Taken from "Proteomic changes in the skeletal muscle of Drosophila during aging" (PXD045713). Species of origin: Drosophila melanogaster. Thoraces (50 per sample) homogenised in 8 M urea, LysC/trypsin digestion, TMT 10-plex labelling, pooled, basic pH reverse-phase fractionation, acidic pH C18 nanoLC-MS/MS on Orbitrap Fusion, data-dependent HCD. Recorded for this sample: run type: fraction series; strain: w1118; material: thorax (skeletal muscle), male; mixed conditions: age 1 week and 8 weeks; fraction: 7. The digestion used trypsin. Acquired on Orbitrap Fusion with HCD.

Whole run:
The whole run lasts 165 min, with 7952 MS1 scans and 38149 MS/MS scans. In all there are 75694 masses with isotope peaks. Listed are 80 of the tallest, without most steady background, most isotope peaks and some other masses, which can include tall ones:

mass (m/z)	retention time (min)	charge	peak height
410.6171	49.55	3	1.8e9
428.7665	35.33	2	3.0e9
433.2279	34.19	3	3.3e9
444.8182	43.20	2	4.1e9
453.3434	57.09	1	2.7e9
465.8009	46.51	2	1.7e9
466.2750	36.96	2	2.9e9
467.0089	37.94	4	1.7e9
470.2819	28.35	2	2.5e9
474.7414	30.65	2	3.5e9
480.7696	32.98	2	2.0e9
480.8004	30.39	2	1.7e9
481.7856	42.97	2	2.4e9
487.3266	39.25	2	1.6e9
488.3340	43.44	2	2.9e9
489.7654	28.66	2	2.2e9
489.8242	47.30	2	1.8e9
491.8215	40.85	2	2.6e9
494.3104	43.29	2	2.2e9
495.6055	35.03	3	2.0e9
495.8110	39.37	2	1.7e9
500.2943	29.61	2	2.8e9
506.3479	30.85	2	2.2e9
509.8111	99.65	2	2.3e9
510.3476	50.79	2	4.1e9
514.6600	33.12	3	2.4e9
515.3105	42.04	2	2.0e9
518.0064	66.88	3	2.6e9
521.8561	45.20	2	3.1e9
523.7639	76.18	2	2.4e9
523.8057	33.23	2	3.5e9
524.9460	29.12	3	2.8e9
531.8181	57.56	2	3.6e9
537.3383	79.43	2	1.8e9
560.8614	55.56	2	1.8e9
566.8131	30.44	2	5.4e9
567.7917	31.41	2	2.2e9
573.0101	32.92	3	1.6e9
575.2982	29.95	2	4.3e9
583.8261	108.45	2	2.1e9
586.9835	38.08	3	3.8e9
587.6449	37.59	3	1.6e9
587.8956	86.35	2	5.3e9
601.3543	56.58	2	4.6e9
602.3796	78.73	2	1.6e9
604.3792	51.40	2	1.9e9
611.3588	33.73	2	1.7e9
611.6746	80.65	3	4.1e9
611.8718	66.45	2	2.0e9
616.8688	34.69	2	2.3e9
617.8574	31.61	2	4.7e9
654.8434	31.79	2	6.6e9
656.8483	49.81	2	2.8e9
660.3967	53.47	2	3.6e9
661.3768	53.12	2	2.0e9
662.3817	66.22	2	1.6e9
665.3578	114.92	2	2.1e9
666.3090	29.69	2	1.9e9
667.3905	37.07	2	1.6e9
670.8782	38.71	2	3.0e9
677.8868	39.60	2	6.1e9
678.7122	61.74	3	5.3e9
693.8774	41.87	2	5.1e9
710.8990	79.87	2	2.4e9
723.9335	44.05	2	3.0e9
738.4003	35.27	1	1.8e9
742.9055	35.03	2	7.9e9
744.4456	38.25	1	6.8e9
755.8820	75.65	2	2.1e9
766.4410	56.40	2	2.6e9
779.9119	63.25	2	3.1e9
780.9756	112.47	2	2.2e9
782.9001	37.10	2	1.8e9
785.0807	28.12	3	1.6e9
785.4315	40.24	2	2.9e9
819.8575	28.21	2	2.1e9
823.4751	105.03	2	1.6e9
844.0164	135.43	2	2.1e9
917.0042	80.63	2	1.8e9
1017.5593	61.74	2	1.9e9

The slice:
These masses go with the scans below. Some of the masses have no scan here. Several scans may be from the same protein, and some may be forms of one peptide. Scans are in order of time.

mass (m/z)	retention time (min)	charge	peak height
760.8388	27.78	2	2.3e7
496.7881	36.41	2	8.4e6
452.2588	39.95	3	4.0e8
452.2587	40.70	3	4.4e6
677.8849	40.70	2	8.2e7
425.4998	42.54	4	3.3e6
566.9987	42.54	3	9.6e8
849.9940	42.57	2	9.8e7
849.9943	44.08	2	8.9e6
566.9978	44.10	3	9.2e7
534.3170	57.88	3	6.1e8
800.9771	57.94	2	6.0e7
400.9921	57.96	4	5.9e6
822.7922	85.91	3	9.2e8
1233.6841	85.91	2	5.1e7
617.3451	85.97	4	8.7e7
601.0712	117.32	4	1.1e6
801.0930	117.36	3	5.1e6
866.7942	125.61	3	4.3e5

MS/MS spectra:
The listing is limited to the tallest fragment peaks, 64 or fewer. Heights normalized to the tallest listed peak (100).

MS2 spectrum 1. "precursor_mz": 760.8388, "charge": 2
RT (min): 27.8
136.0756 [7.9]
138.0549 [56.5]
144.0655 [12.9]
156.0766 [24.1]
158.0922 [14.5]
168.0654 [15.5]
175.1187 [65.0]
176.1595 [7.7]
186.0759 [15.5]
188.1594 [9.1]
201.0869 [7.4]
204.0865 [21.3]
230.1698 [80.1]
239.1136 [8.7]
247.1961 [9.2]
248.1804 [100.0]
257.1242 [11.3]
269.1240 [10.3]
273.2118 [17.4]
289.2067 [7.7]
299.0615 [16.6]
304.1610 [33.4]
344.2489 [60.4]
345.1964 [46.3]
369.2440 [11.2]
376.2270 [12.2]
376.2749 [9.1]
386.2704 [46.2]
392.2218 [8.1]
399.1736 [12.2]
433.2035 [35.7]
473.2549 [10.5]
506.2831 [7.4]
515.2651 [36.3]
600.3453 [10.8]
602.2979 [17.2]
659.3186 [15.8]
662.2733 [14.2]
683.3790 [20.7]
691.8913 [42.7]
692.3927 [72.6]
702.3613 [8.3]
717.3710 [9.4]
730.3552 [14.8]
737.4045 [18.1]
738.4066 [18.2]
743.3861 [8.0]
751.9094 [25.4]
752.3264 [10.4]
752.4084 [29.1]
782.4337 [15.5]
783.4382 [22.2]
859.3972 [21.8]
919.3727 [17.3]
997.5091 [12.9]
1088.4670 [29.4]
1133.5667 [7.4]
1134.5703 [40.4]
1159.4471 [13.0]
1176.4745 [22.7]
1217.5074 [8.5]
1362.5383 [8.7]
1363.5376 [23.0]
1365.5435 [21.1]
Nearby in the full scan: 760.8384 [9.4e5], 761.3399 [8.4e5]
Ion assignments: 175.1187 y1 +R | 304.1610 y2 +E | 433.2035 y3 +E | 662.2733 y5 +ND | 919.3727 y8 +GAE | 1176.4745 y10 +QE | 345.1964 b1 +[TMT6plex]-D | 473.2549 b2 +Q | 602.2979 b3 +E | 659.3186 b4 +G | 730.3552 b5 +A | 859.3972 b6 +E | 1088.4670 b8 +ND | 1217.5074 b9 +E | 158.0922 y1-NH3 | 1159.4471 y10-NH3 | 702.3613 a5 | 752.3264 parent-NH3^2+ | 230.1698 whole tag
Best match: [TMT6plex]-DQEGAENDEER (very strong)
From: 26S proteasome non-ATPase regulatory subunit 11 (Rpn6, Q7KLV9)

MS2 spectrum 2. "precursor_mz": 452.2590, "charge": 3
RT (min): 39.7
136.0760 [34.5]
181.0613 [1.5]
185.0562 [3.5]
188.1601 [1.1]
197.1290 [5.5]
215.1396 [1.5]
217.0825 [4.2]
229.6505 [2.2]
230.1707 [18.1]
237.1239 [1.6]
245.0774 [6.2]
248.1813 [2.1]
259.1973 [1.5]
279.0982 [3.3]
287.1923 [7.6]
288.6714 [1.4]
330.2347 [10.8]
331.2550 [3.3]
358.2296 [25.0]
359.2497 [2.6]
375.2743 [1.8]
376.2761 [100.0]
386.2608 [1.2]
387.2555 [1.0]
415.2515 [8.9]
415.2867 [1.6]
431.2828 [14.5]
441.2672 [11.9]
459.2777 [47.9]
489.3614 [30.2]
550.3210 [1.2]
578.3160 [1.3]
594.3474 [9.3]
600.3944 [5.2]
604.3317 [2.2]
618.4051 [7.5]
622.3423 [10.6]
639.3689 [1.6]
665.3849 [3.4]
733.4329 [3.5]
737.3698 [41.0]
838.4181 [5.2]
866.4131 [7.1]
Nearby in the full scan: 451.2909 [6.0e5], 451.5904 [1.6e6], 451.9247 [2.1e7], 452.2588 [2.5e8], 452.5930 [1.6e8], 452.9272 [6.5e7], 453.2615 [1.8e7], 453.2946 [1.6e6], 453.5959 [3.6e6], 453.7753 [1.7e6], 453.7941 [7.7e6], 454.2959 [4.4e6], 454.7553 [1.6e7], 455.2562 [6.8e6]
Ion assignments: 376.2761 y1 +K[TMT6plex] | 489.3614 y2 +I | 618.4051 y3 +E | 733.4329 y4 +D | 287.1923 b1 +[TMT6plex]-G | 358.2296 b2 +A | 459.2777 b3 +T | 622.3423 b4 +Y | 737.3698 b5 +D | 866.4131 b6 +E | 359.2497 y1-NH3 | 600.3944 y3-H2O | 441.2672 b3-H2O | 604.3317 b4-H2O | 259.1973 a1 | 330.2347 a2 | 431.2828 a3 | 594.3474 a4 | 838.4181 a6 | 217.0825 internal-DE-CO | 245.0774 internal-DE | 279.0982 internal-YD | 136.0760 imm(Y) | 230.1707 whole tag
Best match: [TMT6plex]-GATYDEIK[TMT6plex] (very strong)
From: Glyceraldehyde-3-phosphate dehydrogenase 1 (Gapdh1, P07486)

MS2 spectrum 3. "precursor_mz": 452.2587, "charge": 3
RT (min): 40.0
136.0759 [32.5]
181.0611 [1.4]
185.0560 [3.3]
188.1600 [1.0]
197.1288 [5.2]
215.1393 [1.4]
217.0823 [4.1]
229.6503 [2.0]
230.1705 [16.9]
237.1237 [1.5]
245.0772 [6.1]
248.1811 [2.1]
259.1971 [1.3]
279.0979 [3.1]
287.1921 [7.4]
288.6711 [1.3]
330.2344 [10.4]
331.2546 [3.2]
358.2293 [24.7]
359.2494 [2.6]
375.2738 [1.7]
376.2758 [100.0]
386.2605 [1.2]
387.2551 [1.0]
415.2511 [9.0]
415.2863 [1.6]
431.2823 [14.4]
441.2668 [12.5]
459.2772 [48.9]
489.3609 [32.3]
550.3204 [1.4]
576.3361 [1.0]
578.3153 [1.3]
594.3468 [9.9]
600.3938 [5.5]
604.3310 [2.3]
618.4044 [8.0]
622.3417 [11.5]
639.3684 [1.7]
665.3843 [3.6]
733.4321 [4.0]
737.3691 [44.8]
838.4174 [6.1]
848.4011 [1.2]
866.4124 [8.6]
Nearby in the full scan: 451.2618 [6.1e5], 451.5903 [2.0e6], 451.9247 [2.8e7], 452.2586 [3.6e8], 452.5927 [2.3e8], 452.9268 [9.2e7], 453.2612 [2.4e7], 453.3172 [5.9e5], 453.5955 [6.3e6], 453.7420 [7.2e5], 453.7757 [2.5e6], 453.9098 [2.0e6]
The same precursor as scan 2 and at about the same time. The peaks in common include scan 2's b3, b4, b5, b6, y1, y2, y3 and y4.
Ion assignments: 376.2758 y1 +K[TMT6plex] | 489.3609 y2 +I | 618.4044 y3 +E | 733.4321 y4 +D | 287.1921 b1 +[TMT6plex]-G | 358.2293 b2 +A | 459.2772 b3 +T | 622.3417 b4 +Y | 737.3691 b5 +D | 866.4124 b6 +E | 359.2494 y1-NH3 | 600.3938 y3-H2O | 441.2668 b3-H2O | 604.3310 b4-H2O | 848.4011 b6-H2O | 259.1971 a1 | 330.2344 a2 | 431.2823 a3 | 594.3468 a4 | 838.4174 a6 | 217.0823 internal-DE-CO | 245.0772 internal-DE | 279.0979 internal-YD | 136.0759 imm(Y) | 230.1705 whole tag
Best match: [TMT6plex]-GATYDEIK[TMT6plex] (very strong)
From: Glyceraldehyde-3-phosphate dehydrogenase 1 (Gapdh1, P07486)

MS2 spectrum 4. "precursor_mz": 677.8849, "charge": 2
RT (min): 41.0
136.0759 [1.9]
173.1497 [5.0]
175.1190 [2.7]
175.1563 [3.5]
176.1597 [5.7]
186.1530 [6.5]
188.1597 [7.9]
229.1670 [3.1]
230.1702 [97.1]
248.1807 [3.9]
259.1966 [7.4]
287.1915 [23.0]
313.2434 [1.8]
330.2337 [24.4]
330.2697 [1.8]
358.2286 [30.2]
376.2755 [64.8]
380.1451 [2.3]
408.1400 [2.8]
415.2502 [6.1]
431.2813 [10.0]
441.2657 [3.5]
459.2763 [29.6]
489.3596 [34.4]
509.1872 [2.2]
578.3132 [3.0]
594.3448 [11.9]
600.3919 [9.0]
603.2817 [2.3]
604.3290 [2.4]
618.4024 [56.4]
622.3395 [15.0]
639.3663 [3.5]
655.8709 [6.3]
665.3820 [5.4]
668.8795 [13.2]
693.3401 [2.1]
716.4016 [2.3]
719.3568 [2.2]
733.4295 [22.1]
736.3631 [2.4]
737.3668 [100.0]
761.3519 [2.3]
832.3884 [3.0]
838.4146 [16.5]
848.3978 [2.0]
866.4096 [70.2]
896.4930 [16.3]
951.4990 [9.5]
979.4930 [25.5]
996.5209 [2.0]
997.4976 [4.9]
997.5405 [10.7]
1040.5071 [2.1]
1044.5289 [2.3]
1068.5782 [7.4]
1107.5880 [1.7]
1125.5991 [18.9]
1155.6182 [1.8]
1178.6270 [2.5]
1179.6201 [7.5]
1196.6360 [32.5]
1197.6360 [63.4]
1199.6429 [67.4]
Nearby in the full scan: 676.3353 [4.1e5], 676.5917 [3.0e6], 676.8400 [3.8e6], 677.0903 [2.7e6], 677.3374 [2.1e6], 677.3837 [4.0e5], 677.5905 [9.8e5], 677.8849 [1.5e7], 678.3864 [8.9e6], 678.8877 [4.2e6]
The same neutral mass as scan 2, at another charge. Shared peaks include scan 2's b3, b4, b5, b6, y1, y2, y3 and y4.
Ion assignments: 376.2755 y1 +K[TMT6plex] | 489.3596 y2 +I | 618.4024 y3 +E | 733.4295 y4 +D | 896.4930 y5 +Y | 997.5405 y6 +T | 1068.5782 y7 +A | 287.1915 b1 +[TMT6plex]-G | 358.2286 b2 +A | 459.2763 b3 +T | 622.3395 b4 +Y | 737.3668 b5 +D | 866.4096 b6 +E | 979.4930 b7 +I | 600.3919 y3-H2O | 716.4016 y4-NH3 | 441.2657 b3-H2O | 604.3290 b4-H2O | 719.3568 b5-H2O | 848.3978 b6-H2O | 259.1966 a1 | 330.2337 a2 | 431.2813 a3 | 594.3448 a4 | 838.4146 a6 | 951.4990 a7 | 668.8795 parent-H2O^2+ | 380.1451 internal-TYD | 408.1400 internal-YDE | 509.1872 internal-TYDE | 136.0759 imm(Y) | 230.1702 whole tag
Best match: [TMT6plex]-GATYDEIK[TMT6plex] (very strong)
From: Glyceraldehyde-3-phosphate dehydrogenase 1 (Gapdh1, P07486)

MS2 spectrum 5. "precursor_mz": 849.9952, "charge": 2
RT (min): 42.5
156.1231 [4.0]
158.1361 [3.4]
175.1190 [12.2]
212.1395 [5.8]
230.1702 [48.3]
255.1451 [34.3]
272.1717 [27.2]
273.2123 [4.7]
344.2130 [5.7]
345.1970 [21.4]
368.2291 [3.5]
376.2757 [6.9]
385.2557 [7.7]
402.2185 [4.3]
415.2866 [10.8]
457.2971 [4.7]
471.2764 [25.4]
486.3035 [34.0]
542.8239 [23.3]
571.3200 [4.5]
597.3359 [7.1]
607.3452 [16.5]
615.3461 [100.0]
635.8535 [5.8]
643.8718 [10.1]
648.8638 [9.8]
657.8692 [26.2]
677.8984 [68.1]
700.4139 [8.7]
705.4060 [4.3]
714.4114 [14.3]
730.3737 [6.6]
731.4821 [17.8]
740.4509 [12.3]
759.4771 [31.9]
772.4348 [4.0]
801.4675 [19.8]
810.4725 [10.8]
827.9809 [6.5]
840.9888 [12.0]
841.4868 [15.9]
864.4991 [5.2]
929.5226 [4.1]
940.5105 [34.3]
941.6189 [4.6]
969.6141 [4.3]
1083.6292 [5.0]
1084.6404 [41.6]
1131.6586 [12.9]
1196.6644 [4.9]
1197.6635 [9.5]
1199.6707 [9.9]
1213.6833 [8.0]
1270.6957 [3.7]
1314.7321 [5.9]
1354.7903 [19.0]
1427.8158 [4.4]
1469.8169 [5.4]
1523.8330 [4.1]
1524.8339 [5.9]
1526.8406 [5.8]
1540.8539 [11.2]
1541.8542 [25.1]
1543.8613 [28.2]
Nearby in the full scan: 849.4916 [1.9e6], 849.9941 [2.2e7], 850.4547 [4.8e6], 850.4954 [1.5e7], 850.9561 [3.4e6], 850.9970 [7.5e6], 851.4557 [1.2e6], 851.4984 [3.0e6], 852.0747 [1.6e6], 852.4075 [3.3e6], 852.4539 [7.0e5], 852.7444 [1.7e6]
Ion assignments: 175.1190 y1 +R | 272.1717 y2 +P | 385.2557 y3 +L | 486.3035 y4 +T | 615.3461 y5 +E | 730.3737 y6 +D | 940.5105 y8 +PI | 1354.7903 y10 +GK[TMT6plex] | 677.8984 y10^2+ | 345.1970 b1 +[TMT6plex]-D | 402.2185 b2 +G | 759.4771 b3 +K[TMT6plex] | 969.6141 b5 +PI | 1084.6404 b6 +D | 542.8239 b6^2+ | 1213.6833 b7 +E | 607.3452 b7^2+ | 1314.7321 b8 +T | 657.8692 b8^2+ | 1427.8158 b9 +L | 714.4114 b9^2+ | 255.1451 y2-NH3 | 368.2291 y3-NH3 | 597.3359 y5-H2O | 1196.6644 b7-NH3 | 648.8638 b8-H2O^2+ | 705.4060 b9-H2O^2+ | 731.4821 a3 | 941.6189 a5 | 840.9888 parent-H2O^2+ | 841.4868 parent-NH3^2+ | 415.2866 internal-GK[TMT6plex] | 230.1702 whole tag
Best match: [TMT6plex]-DGK[TMT6plex]PIDETLPR (very strong)
From: Bent, isoform F (bt, D1YSG0)

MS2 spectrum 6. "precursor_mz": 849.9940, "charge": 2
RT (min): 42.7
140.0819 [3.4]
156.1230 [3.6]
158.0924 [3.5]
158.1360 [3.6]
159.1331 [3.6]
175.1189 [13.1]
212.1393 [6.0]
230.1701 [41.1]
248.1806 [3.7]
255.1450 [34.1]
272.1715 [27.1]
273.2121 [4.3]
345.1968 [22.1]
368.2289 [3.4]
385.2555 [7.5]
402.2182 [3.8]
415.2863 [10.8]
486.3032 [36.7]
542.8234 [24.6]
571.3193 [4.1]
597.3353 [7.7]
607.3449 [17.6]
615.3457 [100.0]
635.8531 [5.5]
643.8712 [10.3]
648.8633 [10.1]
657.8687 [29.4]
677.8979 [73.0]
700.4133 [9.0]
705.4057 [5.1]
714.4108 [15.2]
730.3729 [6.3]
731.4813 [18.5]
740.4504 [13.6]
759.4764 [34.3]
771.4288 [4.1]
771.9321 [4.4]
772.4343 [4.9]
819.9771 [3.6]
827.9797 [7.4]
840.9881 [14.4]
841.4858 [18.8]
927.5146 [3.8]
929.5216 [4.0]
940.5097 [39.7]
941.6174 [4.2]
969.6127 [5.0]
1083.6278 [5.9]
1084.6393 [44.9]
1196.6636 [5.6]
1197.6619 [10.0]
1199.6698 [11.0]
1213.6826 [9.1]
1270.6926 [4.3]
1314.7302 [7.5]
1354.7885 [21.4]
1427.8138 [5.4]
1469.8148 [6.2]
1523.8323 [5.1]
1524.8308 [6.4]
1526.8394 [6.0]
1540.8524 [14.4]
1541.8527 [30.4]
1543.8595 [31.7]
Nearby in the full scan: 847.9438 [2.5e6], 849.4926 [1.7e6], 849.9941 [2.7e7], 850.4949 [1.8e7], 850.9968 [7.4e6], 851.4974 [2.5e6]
Same precursor as scan 5 and at about the same time. The peaks in common include scan 5's y2, y3, y4, y5, y6, y8, y10 and y10^2+.
Ion assignments: 175.1189 y1 +R | 272.1715 y2 +P | 385.2555 y3 +L | 486.3032 y4 +T | 615.3457 y5 +E | 730.3729 y6 +D | 940.5097 y8 +PI | 1354.7885 y10 +GK[TMT6plex] | 677.8979 y10^2+ | 345.1968 b1 +[TMT6plex]-D | 402.2182 b2 +G | 759.4764 b3 +K[TMT6plex] | 969.6127 b5 +PI | 1084.6393 b6 +D | 542.8234 b6^2+ | 1213.6826 b7 +E | 607.3449 b7^2+ | 1314.7302 b8 +T | 657.8687 b8^2+ | 1427.8138 b9 +L | 714.4108 b9^2+ | 158.0924 y1-NH3 | 255.1450 y2-NH3 | 368.2289 y3-NH3 | 597.3353 y5-H2O | 1196.6636 b7-NH3 | 648.8633 b8-H2O^2+ | 705.4057 b9-H2O^2+ | 731.4813 a3 | 941.6174 a5 | 840.9881 parent-H2O^2+ | 841.4858 parent-NH3^2+ | 415.2863 internal-GK[TMT6plex] | 230.1701 whole tag
Best match: [TMT6plex]-DGK[TMT6plex]PIDETLPR (very strong)
From: Bent, isoform F (bt, D1YSG0)

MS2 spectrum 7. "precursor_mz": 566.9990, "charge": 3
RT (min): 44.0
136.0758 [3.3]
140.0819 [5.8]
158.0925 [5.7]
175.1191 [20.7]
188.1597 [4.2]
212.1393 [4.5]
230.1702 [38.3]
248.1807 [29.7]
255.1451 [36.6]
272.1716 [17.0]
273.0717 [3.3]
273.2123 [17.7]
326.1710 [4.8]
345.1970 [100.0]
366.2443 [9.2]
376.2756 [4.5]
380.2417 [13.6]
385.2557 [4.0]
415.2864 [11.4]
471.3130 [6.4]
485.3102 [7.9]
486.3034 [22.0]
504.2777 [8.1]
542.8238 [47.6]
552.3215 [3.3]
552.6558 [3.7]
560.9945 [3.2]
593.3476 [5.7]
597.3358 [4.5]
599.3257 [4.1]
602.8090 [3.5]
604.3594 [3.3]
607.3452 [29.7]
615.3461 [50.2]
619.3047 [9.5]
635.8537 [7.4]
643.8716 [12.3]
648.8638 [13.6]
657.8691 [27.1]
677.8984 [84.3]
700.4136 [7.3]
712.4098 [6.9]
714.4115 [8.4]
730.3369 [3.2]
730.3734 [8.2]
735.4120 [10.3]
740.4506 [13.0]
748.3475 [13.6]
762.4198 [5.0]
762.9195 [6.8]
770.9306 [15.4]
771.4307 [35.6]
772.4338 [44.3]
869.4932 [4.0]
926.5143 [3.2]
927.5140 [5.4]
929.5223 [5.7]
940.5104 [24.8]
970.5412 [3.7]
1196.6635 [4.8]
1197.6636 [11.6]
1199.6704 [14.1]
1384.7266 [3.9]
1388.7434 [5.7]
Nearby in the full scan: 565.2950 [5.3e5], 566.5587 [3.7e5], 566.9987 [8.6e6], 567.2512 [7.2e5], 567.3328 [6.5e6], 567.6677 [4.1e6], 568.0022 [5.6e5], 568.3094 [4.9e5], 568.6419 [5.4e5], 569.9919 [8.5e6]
Same neutral mass as scan 5, in a different charge state, but 2 min later. The peaks in common include that scan's y1, y2, y3, y4, y5, y6, y8 and y10^2+.
Ion assignments: 175.1191 y1 +R | 272.1716 y2 +P | 385.2557 y3 +L | 486.3034 y4 +T | 615.3461 y5 +E | 730.3734 y6 +D | 940.5104 y8 +PI | 677.8984 y10^2+ +GK[TMT6plex] | 345.1970 b1 +[TMT6plex]-D | 380.2417 b3^2+ +GK[TMT6plex] | 485.3102 b5^2+ +PI | 542.8238 b6^2+ +D | 607.3452 b7^2+ +E | 657.8691 b8^2+ +T | 714.4115 b9^2+ +L | 158.0925 y1-NH3 | 255.1451 y2-NH3 | 597.3358 y5-H2O | 1196.6635 b7-NH3 | 648.8638 b8-H2O^2+ | 560.9945 parent-H2O^3+ | 326.1710 internal-PID | 415.2864 internal-GK[TMT6plex] | 230.1702 whole tag
Best match: [TMT6plex]-DGK[TMT6plex]PIDETLPR (very strong)
From: Bent, isoform F (bt, D1YSG0)

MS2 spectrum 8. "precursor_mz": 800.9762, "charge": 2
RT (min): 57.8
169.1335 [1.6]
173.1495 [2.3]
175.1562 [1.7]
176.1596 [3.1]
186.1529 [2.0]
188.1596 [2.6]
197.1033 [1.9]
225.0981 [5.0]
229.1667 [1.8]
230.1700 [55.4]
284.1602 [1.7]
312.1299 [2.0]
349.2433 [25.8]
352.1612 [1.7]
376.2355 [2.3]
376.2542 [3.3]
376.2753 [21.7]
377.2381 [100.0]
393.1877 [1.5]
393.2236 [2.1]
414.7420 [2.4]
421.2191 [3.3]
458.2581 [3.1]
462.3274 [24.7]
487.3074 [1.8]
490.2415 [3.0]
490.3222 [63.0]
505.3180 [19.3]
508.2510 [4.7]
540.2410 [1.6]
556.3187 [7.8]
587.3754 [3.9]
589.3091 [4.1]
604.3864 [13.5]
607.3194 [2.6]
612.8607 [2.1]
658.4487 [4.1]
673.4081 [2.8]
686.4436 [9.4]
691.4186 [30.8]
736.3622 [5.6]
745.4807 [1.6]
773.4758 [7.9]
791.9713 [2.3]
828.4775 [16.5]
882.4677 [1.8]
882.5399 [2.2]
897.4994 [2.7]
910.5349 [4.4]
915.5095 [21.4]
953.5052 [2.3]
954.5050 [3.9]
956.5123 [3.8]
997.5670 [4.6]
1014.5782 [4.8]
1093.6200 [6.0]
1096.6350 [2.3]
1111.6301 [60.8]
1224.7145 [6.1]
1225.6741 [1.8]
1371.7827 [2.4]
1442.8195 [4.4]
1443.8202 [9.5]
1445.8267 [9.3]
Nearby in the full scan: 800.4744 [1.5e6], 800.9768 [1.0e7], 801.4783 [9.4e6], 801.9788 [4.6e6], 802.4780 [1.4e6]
Ion assignments: 376.2753 y1 +K[TMT6plex] | 505.3180 y2 +E | 604.3864 y3 +V | 691.4186 y4 +S | 828.4775 y5 +H | 414.7420 y5^2+ | 915.5095 y6 +S | 458.2581 y6^2+ | 1014.5782 y7 +V | 1111.6301 y8 +P | 556.3187 y8^2+ | 1224.7145 y9 +I | 612.8607 y9^2+ | 377.2381 b1 +[TMT6plex]-F | 490.3222 b2 +I | 587.3754 b3 +P | 686.4436 b4 +V | 773.4758 b5 +S | 910.5349 b6 +H | 997.5670 b7 +S | 1096.6350 b8 +V | 1225.6741 b9 +E | 487.3074 y2-H2O | 673.4081 y4-H2O | 897.4994 y6-H2O | 1093.6200 y8-H2O | 349.2433 a1 | 462.3274 a2 | 658.4487 a4 | 745.4807 a5 | 882.5399 a6 | 791.9713 parent-H2O^2+ | 197.1033 internal-SH-CO | 225.0981 internal-SH | 284.1602 internal-PVS | 312.1299 internal-SHS | 421.2191 internal-PVSH | 508.2510 internal-PVSHS | 607.3194 internal-PVSHSV | 230.1700 whole tag
Best match: [TMT6plex]-FIPVSHSVEK[TMT6plex] (very strong)
From: Bent, isoform F (bt, D1YSG0)

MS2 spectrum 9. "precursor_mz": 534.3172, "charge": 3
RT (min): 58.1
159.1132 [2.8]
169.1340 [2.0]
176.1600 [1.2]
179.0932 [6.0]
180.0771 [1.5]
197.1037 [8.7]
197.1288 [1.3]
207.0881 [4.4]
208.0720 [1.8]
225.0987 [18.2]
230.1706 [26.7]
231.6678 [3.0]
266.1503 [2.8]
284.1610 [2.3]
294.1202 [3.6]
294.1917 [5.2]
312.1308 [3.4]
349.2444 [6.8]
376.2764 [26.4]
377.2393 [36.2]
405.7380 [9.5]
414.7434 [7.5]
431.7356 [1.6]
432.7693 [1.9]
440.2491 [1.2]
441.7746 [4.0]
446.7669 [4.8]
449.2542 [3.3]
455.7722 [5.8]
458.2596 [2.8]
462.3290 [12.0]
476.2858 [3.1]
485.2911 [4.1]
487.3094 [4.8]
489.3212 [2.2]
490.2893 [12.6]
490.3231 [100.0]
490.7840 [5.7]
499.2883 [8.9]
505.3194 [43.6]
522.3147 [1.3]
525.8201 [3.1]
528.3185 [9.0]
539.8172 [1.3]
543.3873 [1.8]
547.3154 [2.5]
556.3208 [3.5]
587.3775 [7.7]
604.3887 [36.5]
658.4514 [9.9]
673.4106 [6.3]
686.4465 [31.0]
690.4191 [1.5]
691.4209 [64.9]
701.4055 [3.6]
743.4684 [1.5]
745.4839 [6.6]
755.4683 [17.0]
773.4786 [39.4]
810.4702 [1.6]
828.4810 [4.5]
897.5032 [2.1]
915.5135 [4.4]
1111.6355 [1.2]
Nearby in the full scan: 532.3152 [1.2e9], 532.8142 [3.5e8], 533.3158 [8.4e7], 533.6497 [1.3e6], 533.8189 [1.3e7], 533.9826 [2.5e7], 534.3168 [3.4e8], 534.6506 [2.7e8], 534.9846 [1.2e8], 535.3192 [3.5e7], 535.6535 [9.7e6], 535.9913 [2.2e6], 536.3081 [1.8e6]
Same neutral mass as scan 8, at another charge and at about the same time. Recurring here: scan 8's y3, y4, y5, y5^2+, y6, y6^2+, y8 and y8^2+.
Ion assignments: 376.2764 y1 +K[TMT6plex] | 505.3194 y2 +E | 604.3887 y3 +V | 691.4209 y4 +S | 828.4810 y5 +H | 414.7434 y5^2+ | 915.5135 y6 +S | 458.2596 y6^2+ | 1111.6355 y8 +PV | 556.3208 y8^2+ | 377.2393 b1 +[TMT6plex]-F | 490.3231 b2 +I | 587.3775 b3 +P | 686.4465 b4 +V | 773.4786 b5 +S | 455.7722 b6^2+ +H | 499.2883 b7^2+ +S | 487.3094 y2-H2O | 673.4106 y4-H2O | 810.4702 y5-H2O | 405.7380 y5-H2O^2+ | 897.5032 y6-H2O | 449.2542 y6-H2O^2+ | 547.3154 y8-H2O^2+ | 755.4683 b5-H2O | 446.7669 b6-H2O^2+ | 539.8172 b8-H2O^2+ | 349.2444 a1 | 462.3290 a2 | 658.4514 a4 | 745.4839 a5 | 528.3185 parent-H2O^3+ | 169.1340 internal-PV-CO | 197.1037 internal-SH-CO | 197.1288 internal-PV | 207.0881 internal-SH-H2O | 225.0987 internal-SH | 266.1503 internal-PVS-H2O | 284.1610 internal-PVS | 294.1202 internal-SHS-H2O | 312.1308 internal-SHS | 230.1706 whole tag
Best match: [TMT6plex]-FIPVSHSVEK[TMT6plex] (strong)
From: Bent, isoform F (bt, D1YSG0)

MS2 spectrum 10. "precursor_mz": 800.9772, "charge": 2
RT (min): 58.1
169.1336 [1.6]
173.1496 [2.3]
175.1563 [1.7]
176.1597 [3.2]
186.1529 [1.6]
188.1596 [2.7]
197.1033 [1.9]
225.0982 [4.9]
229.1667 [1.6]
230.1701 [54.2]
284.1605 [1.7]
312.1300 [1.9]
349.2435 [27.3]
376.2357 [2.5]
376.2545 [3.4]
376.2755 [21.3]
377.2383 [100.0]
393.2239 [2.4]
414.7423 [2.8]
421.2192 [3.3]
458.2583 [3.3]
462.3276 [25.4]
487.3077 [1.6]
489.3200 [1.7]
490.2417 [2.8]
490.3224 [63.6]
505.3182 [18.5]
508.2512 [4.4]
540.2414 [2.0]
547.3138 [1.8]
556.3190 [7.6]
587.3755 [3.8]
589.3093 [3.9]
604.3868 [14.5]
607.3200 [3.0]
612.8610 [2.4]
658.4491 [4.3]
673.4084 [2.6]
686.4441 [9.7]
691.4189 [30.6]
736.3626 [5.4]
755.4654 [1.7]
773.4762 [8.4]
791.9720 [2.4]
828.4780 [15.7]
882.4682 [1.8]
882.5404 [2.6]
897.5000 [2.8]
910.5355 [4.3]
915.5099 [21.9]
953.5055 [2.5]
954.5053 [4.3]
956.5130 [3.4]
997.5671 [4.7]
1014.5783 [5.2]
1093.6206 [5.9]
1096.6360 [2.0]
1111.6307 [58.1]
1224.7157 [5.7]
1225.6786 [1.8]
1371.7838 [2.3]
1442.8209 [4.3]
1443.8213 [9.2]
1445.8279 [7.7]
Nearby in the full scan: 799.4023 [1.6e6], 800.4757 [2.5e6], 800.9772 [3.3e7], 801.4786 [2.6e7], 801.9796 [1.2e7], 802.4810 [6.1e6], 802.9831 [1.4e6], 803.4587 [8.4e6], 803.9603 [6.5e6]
The same precursor as scan 8 and at about the same time. Recurring here: scan 8's y5^2+, y6, y6^2+, y7, y8, y8^2+, y9 and y9^2+.
Ion assignments: 376.2755 y1 +K[TMT6plex] | 505.3182 y2 +E | 604.3868 y3 +V | 691.4189 y4 +S | 828.4780 y5 +H | 414.7423 y5^2+ | 915.5099 y6 +S | 458.2583 y6^2+ | 1014.5783 y7 +V | 1111.6307 y8 +P | 556.3190 y8^2+ | 1224.7157 y9 +I | 612.8610 y9^2+ | 377.2383 b1 +[TMT6plex]-F | 490.3224 b2 +I | 587.3755 b3 +P | 686.4441 b4 +V | 773.4762 b5 +S | 910.5355 b6 +H | 997.5671 b7 +S | 1096.6360 b8 +V | 1225.6786 b9 +E | 487.3077 y2-H2O | 673.4084 y4-H2O | 897.5000 y6-H2O | 1093.6206 y8-H2O | 547.3138 y8-H2O^2+ | 755.4654 b5-H2O | 349.2435 a1 | 462.3276 a2 | 658.4491 a4 | 882.5404 a6 | 791.9720 parent-H2O^2+ | 197.1033 internal-SH-CO | 225.0982 internal-SH | 284.1605 internal-PVS | 312.1300 internal-SHS | 421.2192 internal-PVSH | 508.2512 internal-PVSHS | 607.3200 internal-PVSHSV | 230.1701 whole tag
Best match: [TMT6plex]-FIPVSHSVEK[TMT6plex] (very strong)
From: Bent, isoform F (bt, D1YSG0)

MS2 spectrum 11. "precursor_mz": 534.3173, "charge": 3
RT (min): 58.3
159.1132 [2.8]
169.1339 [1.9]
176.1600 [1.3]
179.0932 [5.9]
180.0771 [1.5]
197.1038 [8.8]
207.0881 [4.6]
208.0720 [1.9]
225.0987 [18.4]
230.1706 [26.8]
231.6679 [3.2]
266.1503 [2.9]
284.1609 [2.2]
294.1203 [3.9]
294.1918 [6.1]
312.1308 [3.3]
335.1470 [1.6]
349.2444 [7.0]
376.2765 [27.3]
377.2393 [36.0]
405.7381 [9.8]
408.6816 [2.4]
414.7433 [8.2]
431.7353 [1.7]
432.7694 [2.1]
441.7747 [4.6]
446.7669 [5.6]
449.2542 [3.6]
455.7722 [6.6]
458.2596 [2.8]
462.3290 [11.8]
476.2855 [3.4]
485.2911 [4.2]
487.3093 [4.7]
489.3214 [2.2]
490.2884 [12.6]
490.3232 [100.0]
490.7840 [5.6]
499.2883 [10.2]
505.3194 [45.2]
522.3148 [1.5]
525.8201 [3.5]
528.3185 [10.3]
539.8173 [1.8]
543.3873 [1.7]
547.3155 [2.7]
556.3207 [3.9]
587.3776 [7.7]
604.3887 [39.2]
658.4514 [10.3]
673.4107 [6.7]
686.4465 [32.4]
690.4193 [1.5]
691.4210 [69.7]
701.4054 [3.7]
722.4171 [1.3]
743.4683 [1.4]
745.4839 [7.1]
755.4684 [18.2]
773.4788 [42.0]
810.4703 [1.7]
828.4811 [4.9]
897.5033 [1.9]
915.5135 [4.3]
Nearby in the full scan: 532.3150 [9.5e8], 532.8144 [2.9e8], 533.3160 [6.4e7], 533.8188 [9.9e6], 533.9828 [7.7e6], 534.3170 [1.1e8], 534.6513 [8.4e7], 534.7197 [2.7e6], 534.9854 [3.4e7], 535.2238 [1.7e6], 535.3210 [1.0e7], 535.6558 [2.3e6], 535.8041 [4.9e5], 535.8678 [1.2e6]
The same precursor as scan 9 and at about the same time. Recurring here: scan 9's y2, y3, y4, y5, y5^2+, y6, y6^2+ and y8^2+.
Ion assignments: 376.2765 y1 +K[TMT6plex] | 505.3194 y2 +E | 604.3887 y3 +V | 691.4210 y4 +S | 828.4811 y5 +H | 414.7433 y5^2+ | 915.5135 y6 +S | 458.2596 y6^2+ | 556.3207 y8^2+ +PV | 377.2393 b1 +[TMT6plex]-F | 490.3232 b2 +I | 587.3776 b3 +P | 686.4465 b4 +V | 773.4788 b5 +S | 455.7722 b6^2+ +H | 499.2883 b7^2+ +S | 487.3093 y2-H2O | 673.4107 y4-H2O | 810.4703 y5-H2O | 405.7381 y5-H2O^2+ | 897.5033 y6-H2O | 449.2542 y6-H2O^2+ | 547.3155 y8-H2O^2+ | 755.4684 b5-H2O | 446.7669 b6-H2O^2+ | 490.2884 b7-H2O^2+ | 539.8173 b8-H2O^2+ | 349.2444 a1 | 462.3290 a2 | 658.4514 a4 | 745.4839 a5 | 528.3185 parent-H2O^3+ | 197.1038 internal-SH-CO | 207.0881 internal-SH-H2O | 225.0987 internal-SH | 266.1503 internal-PVS-H2O | 284.1609 internal-PVS | 294.1203 internal-SHS-H2O | 312.1308 internal-SHS | 230.1706 whole tag
Best match: [TMT6plex]-FIPVSHSVEK[TMT6plex] (strong)
From: Bent, isoform F (bt, D1YSG0)

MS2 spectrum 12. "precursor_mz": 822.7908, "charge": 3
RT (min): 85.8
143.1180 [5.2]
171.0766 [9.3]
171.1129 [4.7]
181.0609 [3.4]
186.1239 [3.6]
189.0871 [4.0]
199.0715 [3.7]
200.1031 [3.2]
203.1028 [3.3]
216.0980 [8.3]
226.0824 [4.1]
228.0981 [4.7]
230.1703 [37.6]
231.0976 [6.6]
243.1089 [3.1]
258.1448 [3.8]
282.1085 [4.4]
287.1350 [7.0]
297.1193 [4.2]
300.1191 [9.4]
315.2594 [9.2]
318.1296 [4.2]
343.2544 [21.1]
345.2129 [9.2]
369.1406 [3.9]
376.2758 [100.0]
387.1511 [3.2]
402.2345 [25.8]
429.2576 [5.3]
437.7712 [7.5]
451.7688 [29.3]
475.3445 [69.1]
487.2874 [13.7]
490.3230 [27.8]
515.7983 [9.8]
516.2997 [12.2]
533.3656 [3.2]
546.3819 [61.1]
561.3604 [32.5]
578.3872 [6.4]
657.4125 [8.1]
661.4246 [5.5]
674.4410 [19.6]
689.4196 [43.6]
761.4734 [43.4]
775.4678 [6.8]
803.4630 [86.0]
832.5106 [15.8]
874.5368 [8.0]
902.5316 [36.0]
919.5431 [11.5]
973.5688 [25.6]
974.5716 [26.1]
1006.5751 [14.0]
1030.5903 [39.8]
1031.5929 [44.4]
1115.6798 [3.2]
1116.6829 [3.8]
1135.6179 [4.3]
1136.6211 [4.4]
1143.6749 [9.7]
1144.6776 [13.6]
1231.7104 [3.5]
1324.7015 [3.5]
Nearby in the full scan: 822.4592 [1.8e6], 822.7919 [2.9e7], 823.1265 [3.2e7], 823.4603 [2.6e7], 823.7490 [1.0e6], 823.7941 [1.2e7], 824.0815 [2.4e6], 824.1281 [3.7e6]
Ion assignments: 376.2758 y1 +K[TMT6plex] | 475.3445 y2 +V | 546.3819 y3 +A | 674.4410 y4 +Q | 761.4734 y5 +S | 832.5106 y6 +A | 919.5431 y7 +S | 1006.5751 y8 +S | 1135.6179 y9 +E | 343.2544 b1 +[TMT6plex]-I | 490.3230 b2 +F | 561.3604 b3 +A | 689.4196 b4 +Q | 803.4630 b5 +N | 902.5316 b6 +V | 973.5688 b7 +A | 1030.5903 b8 +G | 1143.6749 b9 +L | 657.4125 y4-NH3 | 315.2594 a1 | 533.3656 a3 | 661.4246 a4 | 775.4678 a5 | 874.5368 a6 | 1115.6798 a9 | 143.1180 internal-VA-CO | 171.0766 internal-ST-H2O | 171.1129 internal-VA | 189.0871 internal-ST | 200.1031 internal-AQ | 203.1028 internal-TE-CO | 216.0980 internal-SQ | 231.0976 internal-TE | 243.1089 internal-QN | 258.1448 internal-GLS | 287.1350 internal-ASQ | 300.1191 internal-STE-H2O | 318.1296 internal-STE | 230.1703 whole tag | 974.5716 b7 isotope | 1031.5929 b8 isotope | 1116.6829 a9 isotope | 1136.6211 y9 isotope | 1144.6776 b9 isotope
Best match: [TMT6plex]-IFAQNVAGLSTESSASQAVK[TMT6plex] (very strong)
From: Bent, isoform F (bt, D1YSG0)

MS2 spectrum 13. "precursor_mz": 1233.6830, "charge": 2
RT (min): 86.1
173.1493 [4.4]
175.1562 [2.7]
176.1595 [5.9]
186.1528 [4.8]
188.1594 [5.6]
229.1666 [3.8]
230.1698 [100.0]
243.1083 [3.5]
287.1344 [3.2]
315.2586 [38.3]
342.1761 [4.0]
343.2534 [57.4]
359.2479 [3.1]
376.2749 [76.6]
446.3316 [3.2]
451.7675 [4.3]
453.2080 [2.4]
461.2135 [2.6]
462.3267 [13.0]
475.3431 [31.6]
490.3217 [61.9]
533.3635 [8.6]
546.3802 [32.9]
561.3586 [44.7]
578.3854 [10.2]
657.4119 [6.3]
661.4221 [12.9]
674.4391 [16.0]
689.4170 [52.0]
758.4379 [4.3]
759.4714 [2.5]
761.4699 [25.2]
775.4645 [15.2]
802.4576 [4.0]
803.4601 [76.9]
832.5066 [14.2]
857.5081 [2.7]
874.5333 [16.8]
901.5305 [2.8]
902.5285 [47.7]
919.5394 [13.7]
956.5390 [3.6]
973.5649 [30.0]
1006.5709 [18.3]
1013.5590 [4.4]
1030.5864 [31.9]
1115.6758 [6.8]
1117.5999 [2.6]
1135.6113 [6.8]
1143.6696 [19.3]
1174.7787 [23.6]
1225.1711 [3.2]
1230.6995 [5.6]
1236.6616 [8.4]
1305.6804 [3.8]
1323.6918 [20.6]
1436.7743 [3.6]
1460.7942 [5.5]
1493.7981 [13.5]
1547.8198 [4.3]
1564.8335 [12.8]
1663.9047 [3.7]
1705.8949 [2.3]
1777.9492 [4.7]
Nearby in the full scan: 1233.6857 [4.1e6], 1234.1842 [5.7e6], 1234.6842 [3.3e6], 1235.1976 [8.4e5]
The same neutral mass as scan 12, in a different charge state and at about the same time. The peaks in common include that scan's y2, y3, y4, y5, y6, y7, y8 and y9.
Ion assignments: 376.2749 y1 +K[TMT6plex] | 475.3431 y2 +V | 546.3802 y3 +A | 674.4391 y4 +Q | 761.4699 y5 +S | 832.5066 y6 +A | 919.5394 y7 +S | 1006.5709 y8 +S | 1135.6113 y9 +E | 1236.6616 y10 +T | 1323.6918 y11 +S | 1436.7743 y12 +L | 1493.7981 y13 +G | 1564.8335 y14 +A | 1663.9047 y15 +V | 1777.9492 y16 +N | 343.2534 b1 +[TMT6plex]-I | 490.3217 b2 +F | 561.3586 b3 +A | 689.4170 b4 +Q | 803.4601 b5 +N | 902.5285 b6 +V | 973.5649 b7 +A | 1030.5864 b8 +G | 1143.6696 b9 +L | 1230.6995 b10 +S | 1460.7942 b12 +TE | 1547.8198 b13 +S | 1705.8949 b15 +SA | 359.2479 y1-NH3 | 657.4119 y4-NH3 | 901.5305 y7-H2O | 1117.5999 y9-H2O | 1305.6804 y11-H2O | 956.5390 b7-NH3 | 1013.5590 b8-NH3 | 315.2586 a1 | 462.3267 a2 | 533.3635 a3 | 661.4221 a4 | 775.4645 a5 | 874.5333 a6 | 1115.6758 a9 | 1225.1711 parent-NH3^2+ | 243.1083 internal-QN | 287.1344 internal-ASQ | 342.1761 internal-QNV | 461.2135 internal-FAQN | 230.1698 whole tag
Best match: [TMT6plex]-IFAQNVAGLSTESSASQAVK[TMT6plex] (very strong)
From: Bent, isoform F (bt, D1YSG0)

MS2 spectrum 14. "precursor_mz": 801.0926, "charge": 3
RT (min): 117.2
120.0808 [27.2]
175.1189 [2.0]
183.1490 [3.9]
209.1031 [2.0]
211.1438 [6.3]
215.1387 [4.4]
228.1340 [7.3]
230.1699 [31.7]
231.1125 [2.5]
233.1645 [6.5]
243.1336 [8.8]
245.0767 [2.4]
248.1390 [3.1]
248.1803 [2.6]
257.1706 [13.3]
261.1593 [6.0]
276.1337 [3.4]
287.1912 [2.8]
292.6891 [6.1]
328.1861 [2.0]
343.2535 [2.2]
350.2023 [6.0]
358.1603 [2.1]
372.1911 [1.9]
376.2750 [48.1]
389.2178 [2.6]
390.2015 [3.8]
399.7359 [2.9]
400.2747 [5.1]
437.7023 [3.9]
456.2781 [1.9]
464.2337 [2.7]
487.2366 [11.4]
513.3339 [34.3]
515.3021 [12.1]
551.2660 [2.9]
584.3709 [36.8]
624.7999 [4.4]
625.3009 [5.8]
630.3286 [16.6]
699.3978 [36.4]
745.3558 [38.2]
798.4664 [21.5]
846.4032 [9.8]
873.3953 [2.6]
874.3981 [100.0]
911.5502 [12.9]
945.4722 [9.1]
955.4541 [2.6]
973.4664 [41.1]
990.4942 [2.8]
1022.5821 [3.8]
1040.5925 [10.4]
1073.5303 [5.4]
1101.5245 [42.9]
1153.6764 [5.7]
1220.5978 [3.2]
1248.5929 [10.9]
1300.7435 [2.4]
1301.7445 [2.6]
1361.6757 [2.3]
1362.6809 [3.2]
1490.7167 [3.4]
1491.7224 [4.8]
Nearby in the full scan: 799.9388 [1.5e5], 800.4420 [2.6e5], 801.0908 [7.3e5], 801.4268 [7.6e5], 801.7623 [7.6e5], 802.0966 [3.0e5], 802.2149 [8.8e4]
Ion assignments: 376.2750 y1 +K[TMT6plex] | 513.3339 y2 +H | 257.1706 y2^2+ | 584.3709 y3 +A | 292.6891 y3^2+ | 699.3978 y4 +D | 350.2023 y4^2+ | 798.4664 y5 +V | 399.7359 y5^2+ | 911.5502 y6 +L | 456.2781 y6^2+ | 1040.5925 y7 +E | 1153.6764 y8 +L | 1300.7435 y9 +F | 287.1912 b1 +[TMT6plex]-G | 400.2747 b2 +L | 515.3021 b3 +D | 630.3286 b4 +D | 745.3558 b5 +D | 874.3981 b6 +E | 973.4664 b7 +V | 1101.5245 b8 +Q | 1248.5929 b9 +F | 1361.6757 b10 +L | 1490.7167 b11 +E | 1022.5821 y7-H2O | 955.4541 b7-H2O | 846.4032 a6 | 945.4722 a7 | 1073.5303 a8 | 1220.5978 a9 | 209.1031 internal-AH | 215.1387 internal-LE-CO | 228.1340 internal-VQ | 233.1645 internal-FL-CO | 243.1336 internal-LE | 245.0767 internal-DE | 248.1390 internal-QF-CO | 261.1593 internal-FL | 276.1337 internal-QF | 328.1861 internal-LVD | 372.1911 internal-FLE-H2O | 389.2178 internal-QFL | 390.2015 internal-FLE | 120.0808 imm(F) | 230.1699 whole tag | 1301.7445 y9 isotope | 1362.6809 b10 isotope | 1491.7224 b11 isotope
Best match: [TMT6plex]-GLDDDEVQFLELVDAHK[TMT6plex] (very strong)
From: AT07420p (Dmel\CG14480, Q7JWU9)

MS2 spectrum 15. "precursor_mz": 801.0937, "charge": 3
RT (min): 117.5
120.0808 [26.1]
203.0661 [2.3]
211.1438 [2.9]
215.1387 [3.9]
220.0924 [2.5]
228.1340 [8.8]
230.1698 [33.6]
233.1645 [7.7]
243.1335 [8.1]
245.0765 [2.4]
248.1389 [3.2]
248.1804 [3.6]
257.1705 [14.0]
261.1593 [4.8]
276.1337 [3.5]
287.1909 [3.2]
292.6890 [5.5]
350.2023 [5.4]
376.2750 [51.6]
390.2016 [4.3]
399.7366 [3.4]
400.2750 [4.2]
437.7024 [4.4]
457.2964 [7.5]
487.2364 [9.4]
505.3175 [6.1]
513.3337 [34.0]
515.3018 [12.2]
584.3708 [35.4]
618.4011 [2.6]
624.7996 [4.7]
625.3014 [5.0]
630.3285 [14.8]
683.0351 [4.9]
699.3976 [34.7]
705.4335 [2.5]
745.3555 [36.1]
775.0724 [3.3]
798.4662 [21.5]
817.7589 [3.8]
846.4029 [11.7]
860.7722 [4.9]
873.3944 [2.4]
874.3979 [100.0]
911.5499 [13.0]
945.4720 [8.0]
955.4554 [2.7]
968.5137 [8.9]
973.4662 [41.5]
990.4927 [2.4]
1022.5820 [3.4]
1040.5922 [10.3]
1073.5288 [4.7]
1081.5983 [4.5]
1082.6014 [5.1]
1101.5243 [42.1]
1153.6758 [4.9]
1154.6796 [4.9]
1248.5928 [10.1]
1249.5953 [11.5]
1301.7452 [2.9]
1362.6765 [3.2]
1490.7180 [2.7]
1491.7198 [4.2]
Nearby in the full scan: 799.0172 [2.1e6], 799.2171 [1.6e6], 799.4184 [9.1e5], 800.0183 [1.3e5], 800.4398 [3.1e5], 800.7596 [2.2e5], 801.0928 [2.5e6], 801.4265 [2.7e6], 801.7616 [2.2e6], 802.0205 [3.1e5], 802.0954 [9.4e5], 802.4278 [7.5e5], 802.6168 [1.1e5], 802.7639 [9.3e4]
Same precursor as scan 14 and at about the same time. Recurring here: that scan's y3^2+, y4, y4^2+, y5, y5^2+, y6, y7 and y8.
Ion assignments: 376.2750 y1 +K[TMT6plex] | 513.3337 y2 +H | 257.1705 y2^2+ | 584.3708 y3 +A | 292.6890 y3^2+ | 699.3976 y4 +D | 350.2023 y4^2+ | 798.4662 y5 +V | 399.7366 y5^2+ | 911.5499 y6 +L | 1040.5922 y7 +E | 1153.6758 y8 +L | 287.1909 b1 +[TMT6plex]-G | 400.2750 b2 +L | 515.3018 b3 +D | 630.3285 b4 +D | 745.3555 b5 +D | 874.3979 b6 +E | 973.4662 b7 +V | 1101.5243 b8 +Q | 1248.5928 b9 +F | 1490.7180 b11 +LE | 1022.5820 y7-H2O | 955.4554 b7-H2O | 846.4029 a6 | 945.4720 a7 | 1073.5288 a8 | 215.1387 internal-LE-CO | 228.1340 internal-VQ | 233.1645 internal-FL-CO | 243.1335 internal-LE | 245.0765 internal-DE | 248.1389 internal-QF-CO | 261.1593 internal-FL | 276.1337 internal-QF | 390.2016 internal-FLE | 120.0808 imm(F) | 230.1698 whole tag | 1154.6796 y8 isotope | 1249.5953 b9 isotope | 1491.7198 b11 isotope
Best match: [TMT6plex]-GLDDDEVQFLELVDAHK[TMT6plex] (very strong)
From: AT07420p (Dmel\CG14480, Q7JWU9)

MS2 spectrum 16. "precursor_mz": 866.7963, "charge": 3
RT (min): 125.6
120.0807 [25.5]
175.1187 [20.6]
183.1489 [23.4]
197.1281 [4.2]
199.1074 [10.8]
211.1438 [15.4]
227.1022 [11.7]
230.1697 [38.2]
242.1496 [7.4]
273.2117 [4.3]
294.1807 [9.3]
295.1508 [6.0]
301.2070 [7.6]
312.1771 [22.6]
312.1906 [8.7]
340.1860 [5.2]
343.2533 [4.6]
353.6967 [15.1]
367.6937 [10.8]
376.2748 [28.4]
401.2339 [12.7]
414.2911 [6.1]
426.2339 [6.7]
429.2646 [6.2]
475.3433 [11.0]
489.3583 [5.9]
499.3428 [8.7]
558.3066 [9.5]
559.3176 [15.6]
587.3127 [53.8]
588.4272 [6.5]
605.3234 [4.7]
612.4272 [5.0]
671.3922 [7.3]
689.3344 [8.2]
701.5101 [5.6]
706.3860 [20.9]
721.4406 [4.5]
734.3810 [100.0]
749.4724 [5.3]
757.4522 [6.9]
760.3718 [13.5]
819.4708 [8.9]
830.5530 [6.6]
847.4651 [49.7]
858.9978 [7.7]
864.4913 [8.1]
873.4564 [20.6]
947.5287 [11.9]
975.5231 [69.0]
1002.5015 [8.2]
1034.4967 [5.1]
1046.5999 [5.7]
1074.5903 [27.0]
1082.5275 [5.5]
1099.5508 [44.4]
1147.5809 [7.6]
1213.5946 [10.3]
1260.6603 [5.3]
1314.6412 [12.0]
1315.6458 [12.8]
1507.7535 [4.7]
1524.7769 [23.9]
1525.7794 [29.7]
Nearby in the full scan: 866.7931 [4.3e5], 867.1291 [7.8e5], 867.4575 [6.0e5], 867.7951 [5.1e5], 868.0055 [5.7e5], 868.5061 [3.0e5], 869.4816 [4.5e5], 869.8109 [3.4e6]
Ion assignments: 175.1187 y1 +R | 312.1771 y2 +H | 689.3344 y5 +TFE | 760.3718 y6 +A | 873.4564 y7 +L | 1002.5015 y8 +E | 1099.5508 y9 +P | 1213.5946 y10 +N | 1314.6412 y11 +T | 1524.7769 y13 +PI | 401.2339 b2 +[TMT6plex]-GN | 587.3127 b3 +W | 734.3810 b4 +F | 847.4651 b5 +I | 975.5231 b6 +Q | 1074.5903 b7 +V | 295.1508 y2-NH3 | 1082.5275 y9-NH3 | 1507.7535 y13-NH3 | 1147.5809 y19-H2O^2+ | 559.3176 a3 | 706.3860 a4 | 819.4708 a5 | 947.5287 a6 | 1046.5999 a7 | 183.1489 internal-PI-CO | 197.1281 internal-VP | 199.1074 internal-PE-CO | 211.1438 internal-PI | 227.1022 internal-PE | 242.1496 internal-IQ | 294.1807 internal-PIT-H2O | 312.1906 internal-PIT | 340.1860 internal-PEL | 426.2339 internal-PITN | 120.0807 imm(F) | 230.1697 whole tag | 1315.6458 y11 isotope | 1525.7794 y13 isotope
Best match: [TMT6plex]-GNWFIQVPITNPELATFEHR (very strong)
From: Protein arginine N-methyltransferase 5 (csul, Q9U6Y9)

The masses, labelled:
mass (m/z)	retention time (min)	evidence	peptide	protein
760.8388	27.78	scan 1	[TMT6plex]-DQEGAENDEER	Rpn6
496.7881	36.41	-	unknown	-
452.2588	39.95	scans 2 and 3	[TMT6plex]-GATYDEIK[TMT6plex]	Gapdh1
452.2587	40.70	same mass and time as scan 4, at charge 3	[TMT6plex]-GATYDEIK[TMT6plex]	Gapdh1
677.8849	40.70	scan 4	[TMT6plex]-GATYDEIK[TMT6plex]	Gapdh1
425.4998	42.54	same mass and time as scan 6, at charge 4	[TMT6plex]-DGK[TMT6plex]PIDETLPR	Bent, isoform F (D1YSG0)
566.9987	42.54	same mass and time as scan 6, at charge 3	[TMT6plex]-DGK[TMT6plex]PIDETLPR	Bent, isoform F (D1YSG0)
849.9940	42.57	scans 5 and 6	[TMT6plex]-DGK[TMT6plex]PIDETLPR	Bent, isoform F (D1YSG0)
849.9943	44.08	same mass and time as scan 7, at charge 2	[TMT6plex]-DGK[TMT6plex]PIDETLPR	Bent, isoform F (D1YSG0)
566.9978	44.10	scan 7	[TMT6plex]-DGK[TMT6plex]PIDETLPR	Bent, isoform F (D1YSG0)
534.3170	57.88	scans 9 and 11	[TMT6plex]-FIPVSHSVEK[TMT6plex]	Bent, isoform F (D1YSG0)
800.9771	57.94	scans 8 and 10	[TMT6plex]-FIPVSHSVEK[TMT6plex]	Bent, isoform F (D1YSG0)
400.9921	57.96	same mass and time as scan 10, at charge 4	[TMT6plex]-FIPVSHSVEK[TMT6plex]	Bent, isoform F (D1YSG0)
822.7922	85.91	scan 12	[TMT6plex]-IFAQNVAGLSTESSASQAVK[TMT6plex]	Bent, isoform F (D1YSG0)
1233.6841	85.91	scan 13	[TMT6plex]-IFAQNVAGLSTESSASQAVK[TMT6plex]	Bent, isoform F (D1YSG0)
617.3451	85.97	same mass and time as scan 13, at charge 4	[TMT6plex]-IFAQNVAGLSTESSASQAVK[TMT6plex]	Bent, isoform F (D1YSG0)
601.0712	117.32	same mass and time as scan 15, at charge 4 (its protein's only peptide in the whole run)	[TMT6plex]-GLDDDEVQFLELVDAHK[TMT6plex]	AT07420p (Q7JWU9) (rests on one peptide)
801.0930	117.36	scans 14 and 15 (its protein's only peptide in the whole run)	[TMT6plex]-GLDDDEVQFLELVDAHK[TMT6plex]	AT07420p (Q7JWU9) (rests on one peptide)
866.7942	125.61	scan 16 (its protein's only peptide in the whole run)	[TMT6plex]-GNWFIQVPITNPELATFEHR	csul (rests on one peptide)

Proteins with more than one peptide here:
- Scans 5, 6, 7, 8, 9, 10, 11, 12 and 13: 3 peptides of Bent, isoform F (bt, D1YSG0). These scans cover residues 7619-7638, 8019-8028 and 8874-8884 of its 8933 residues.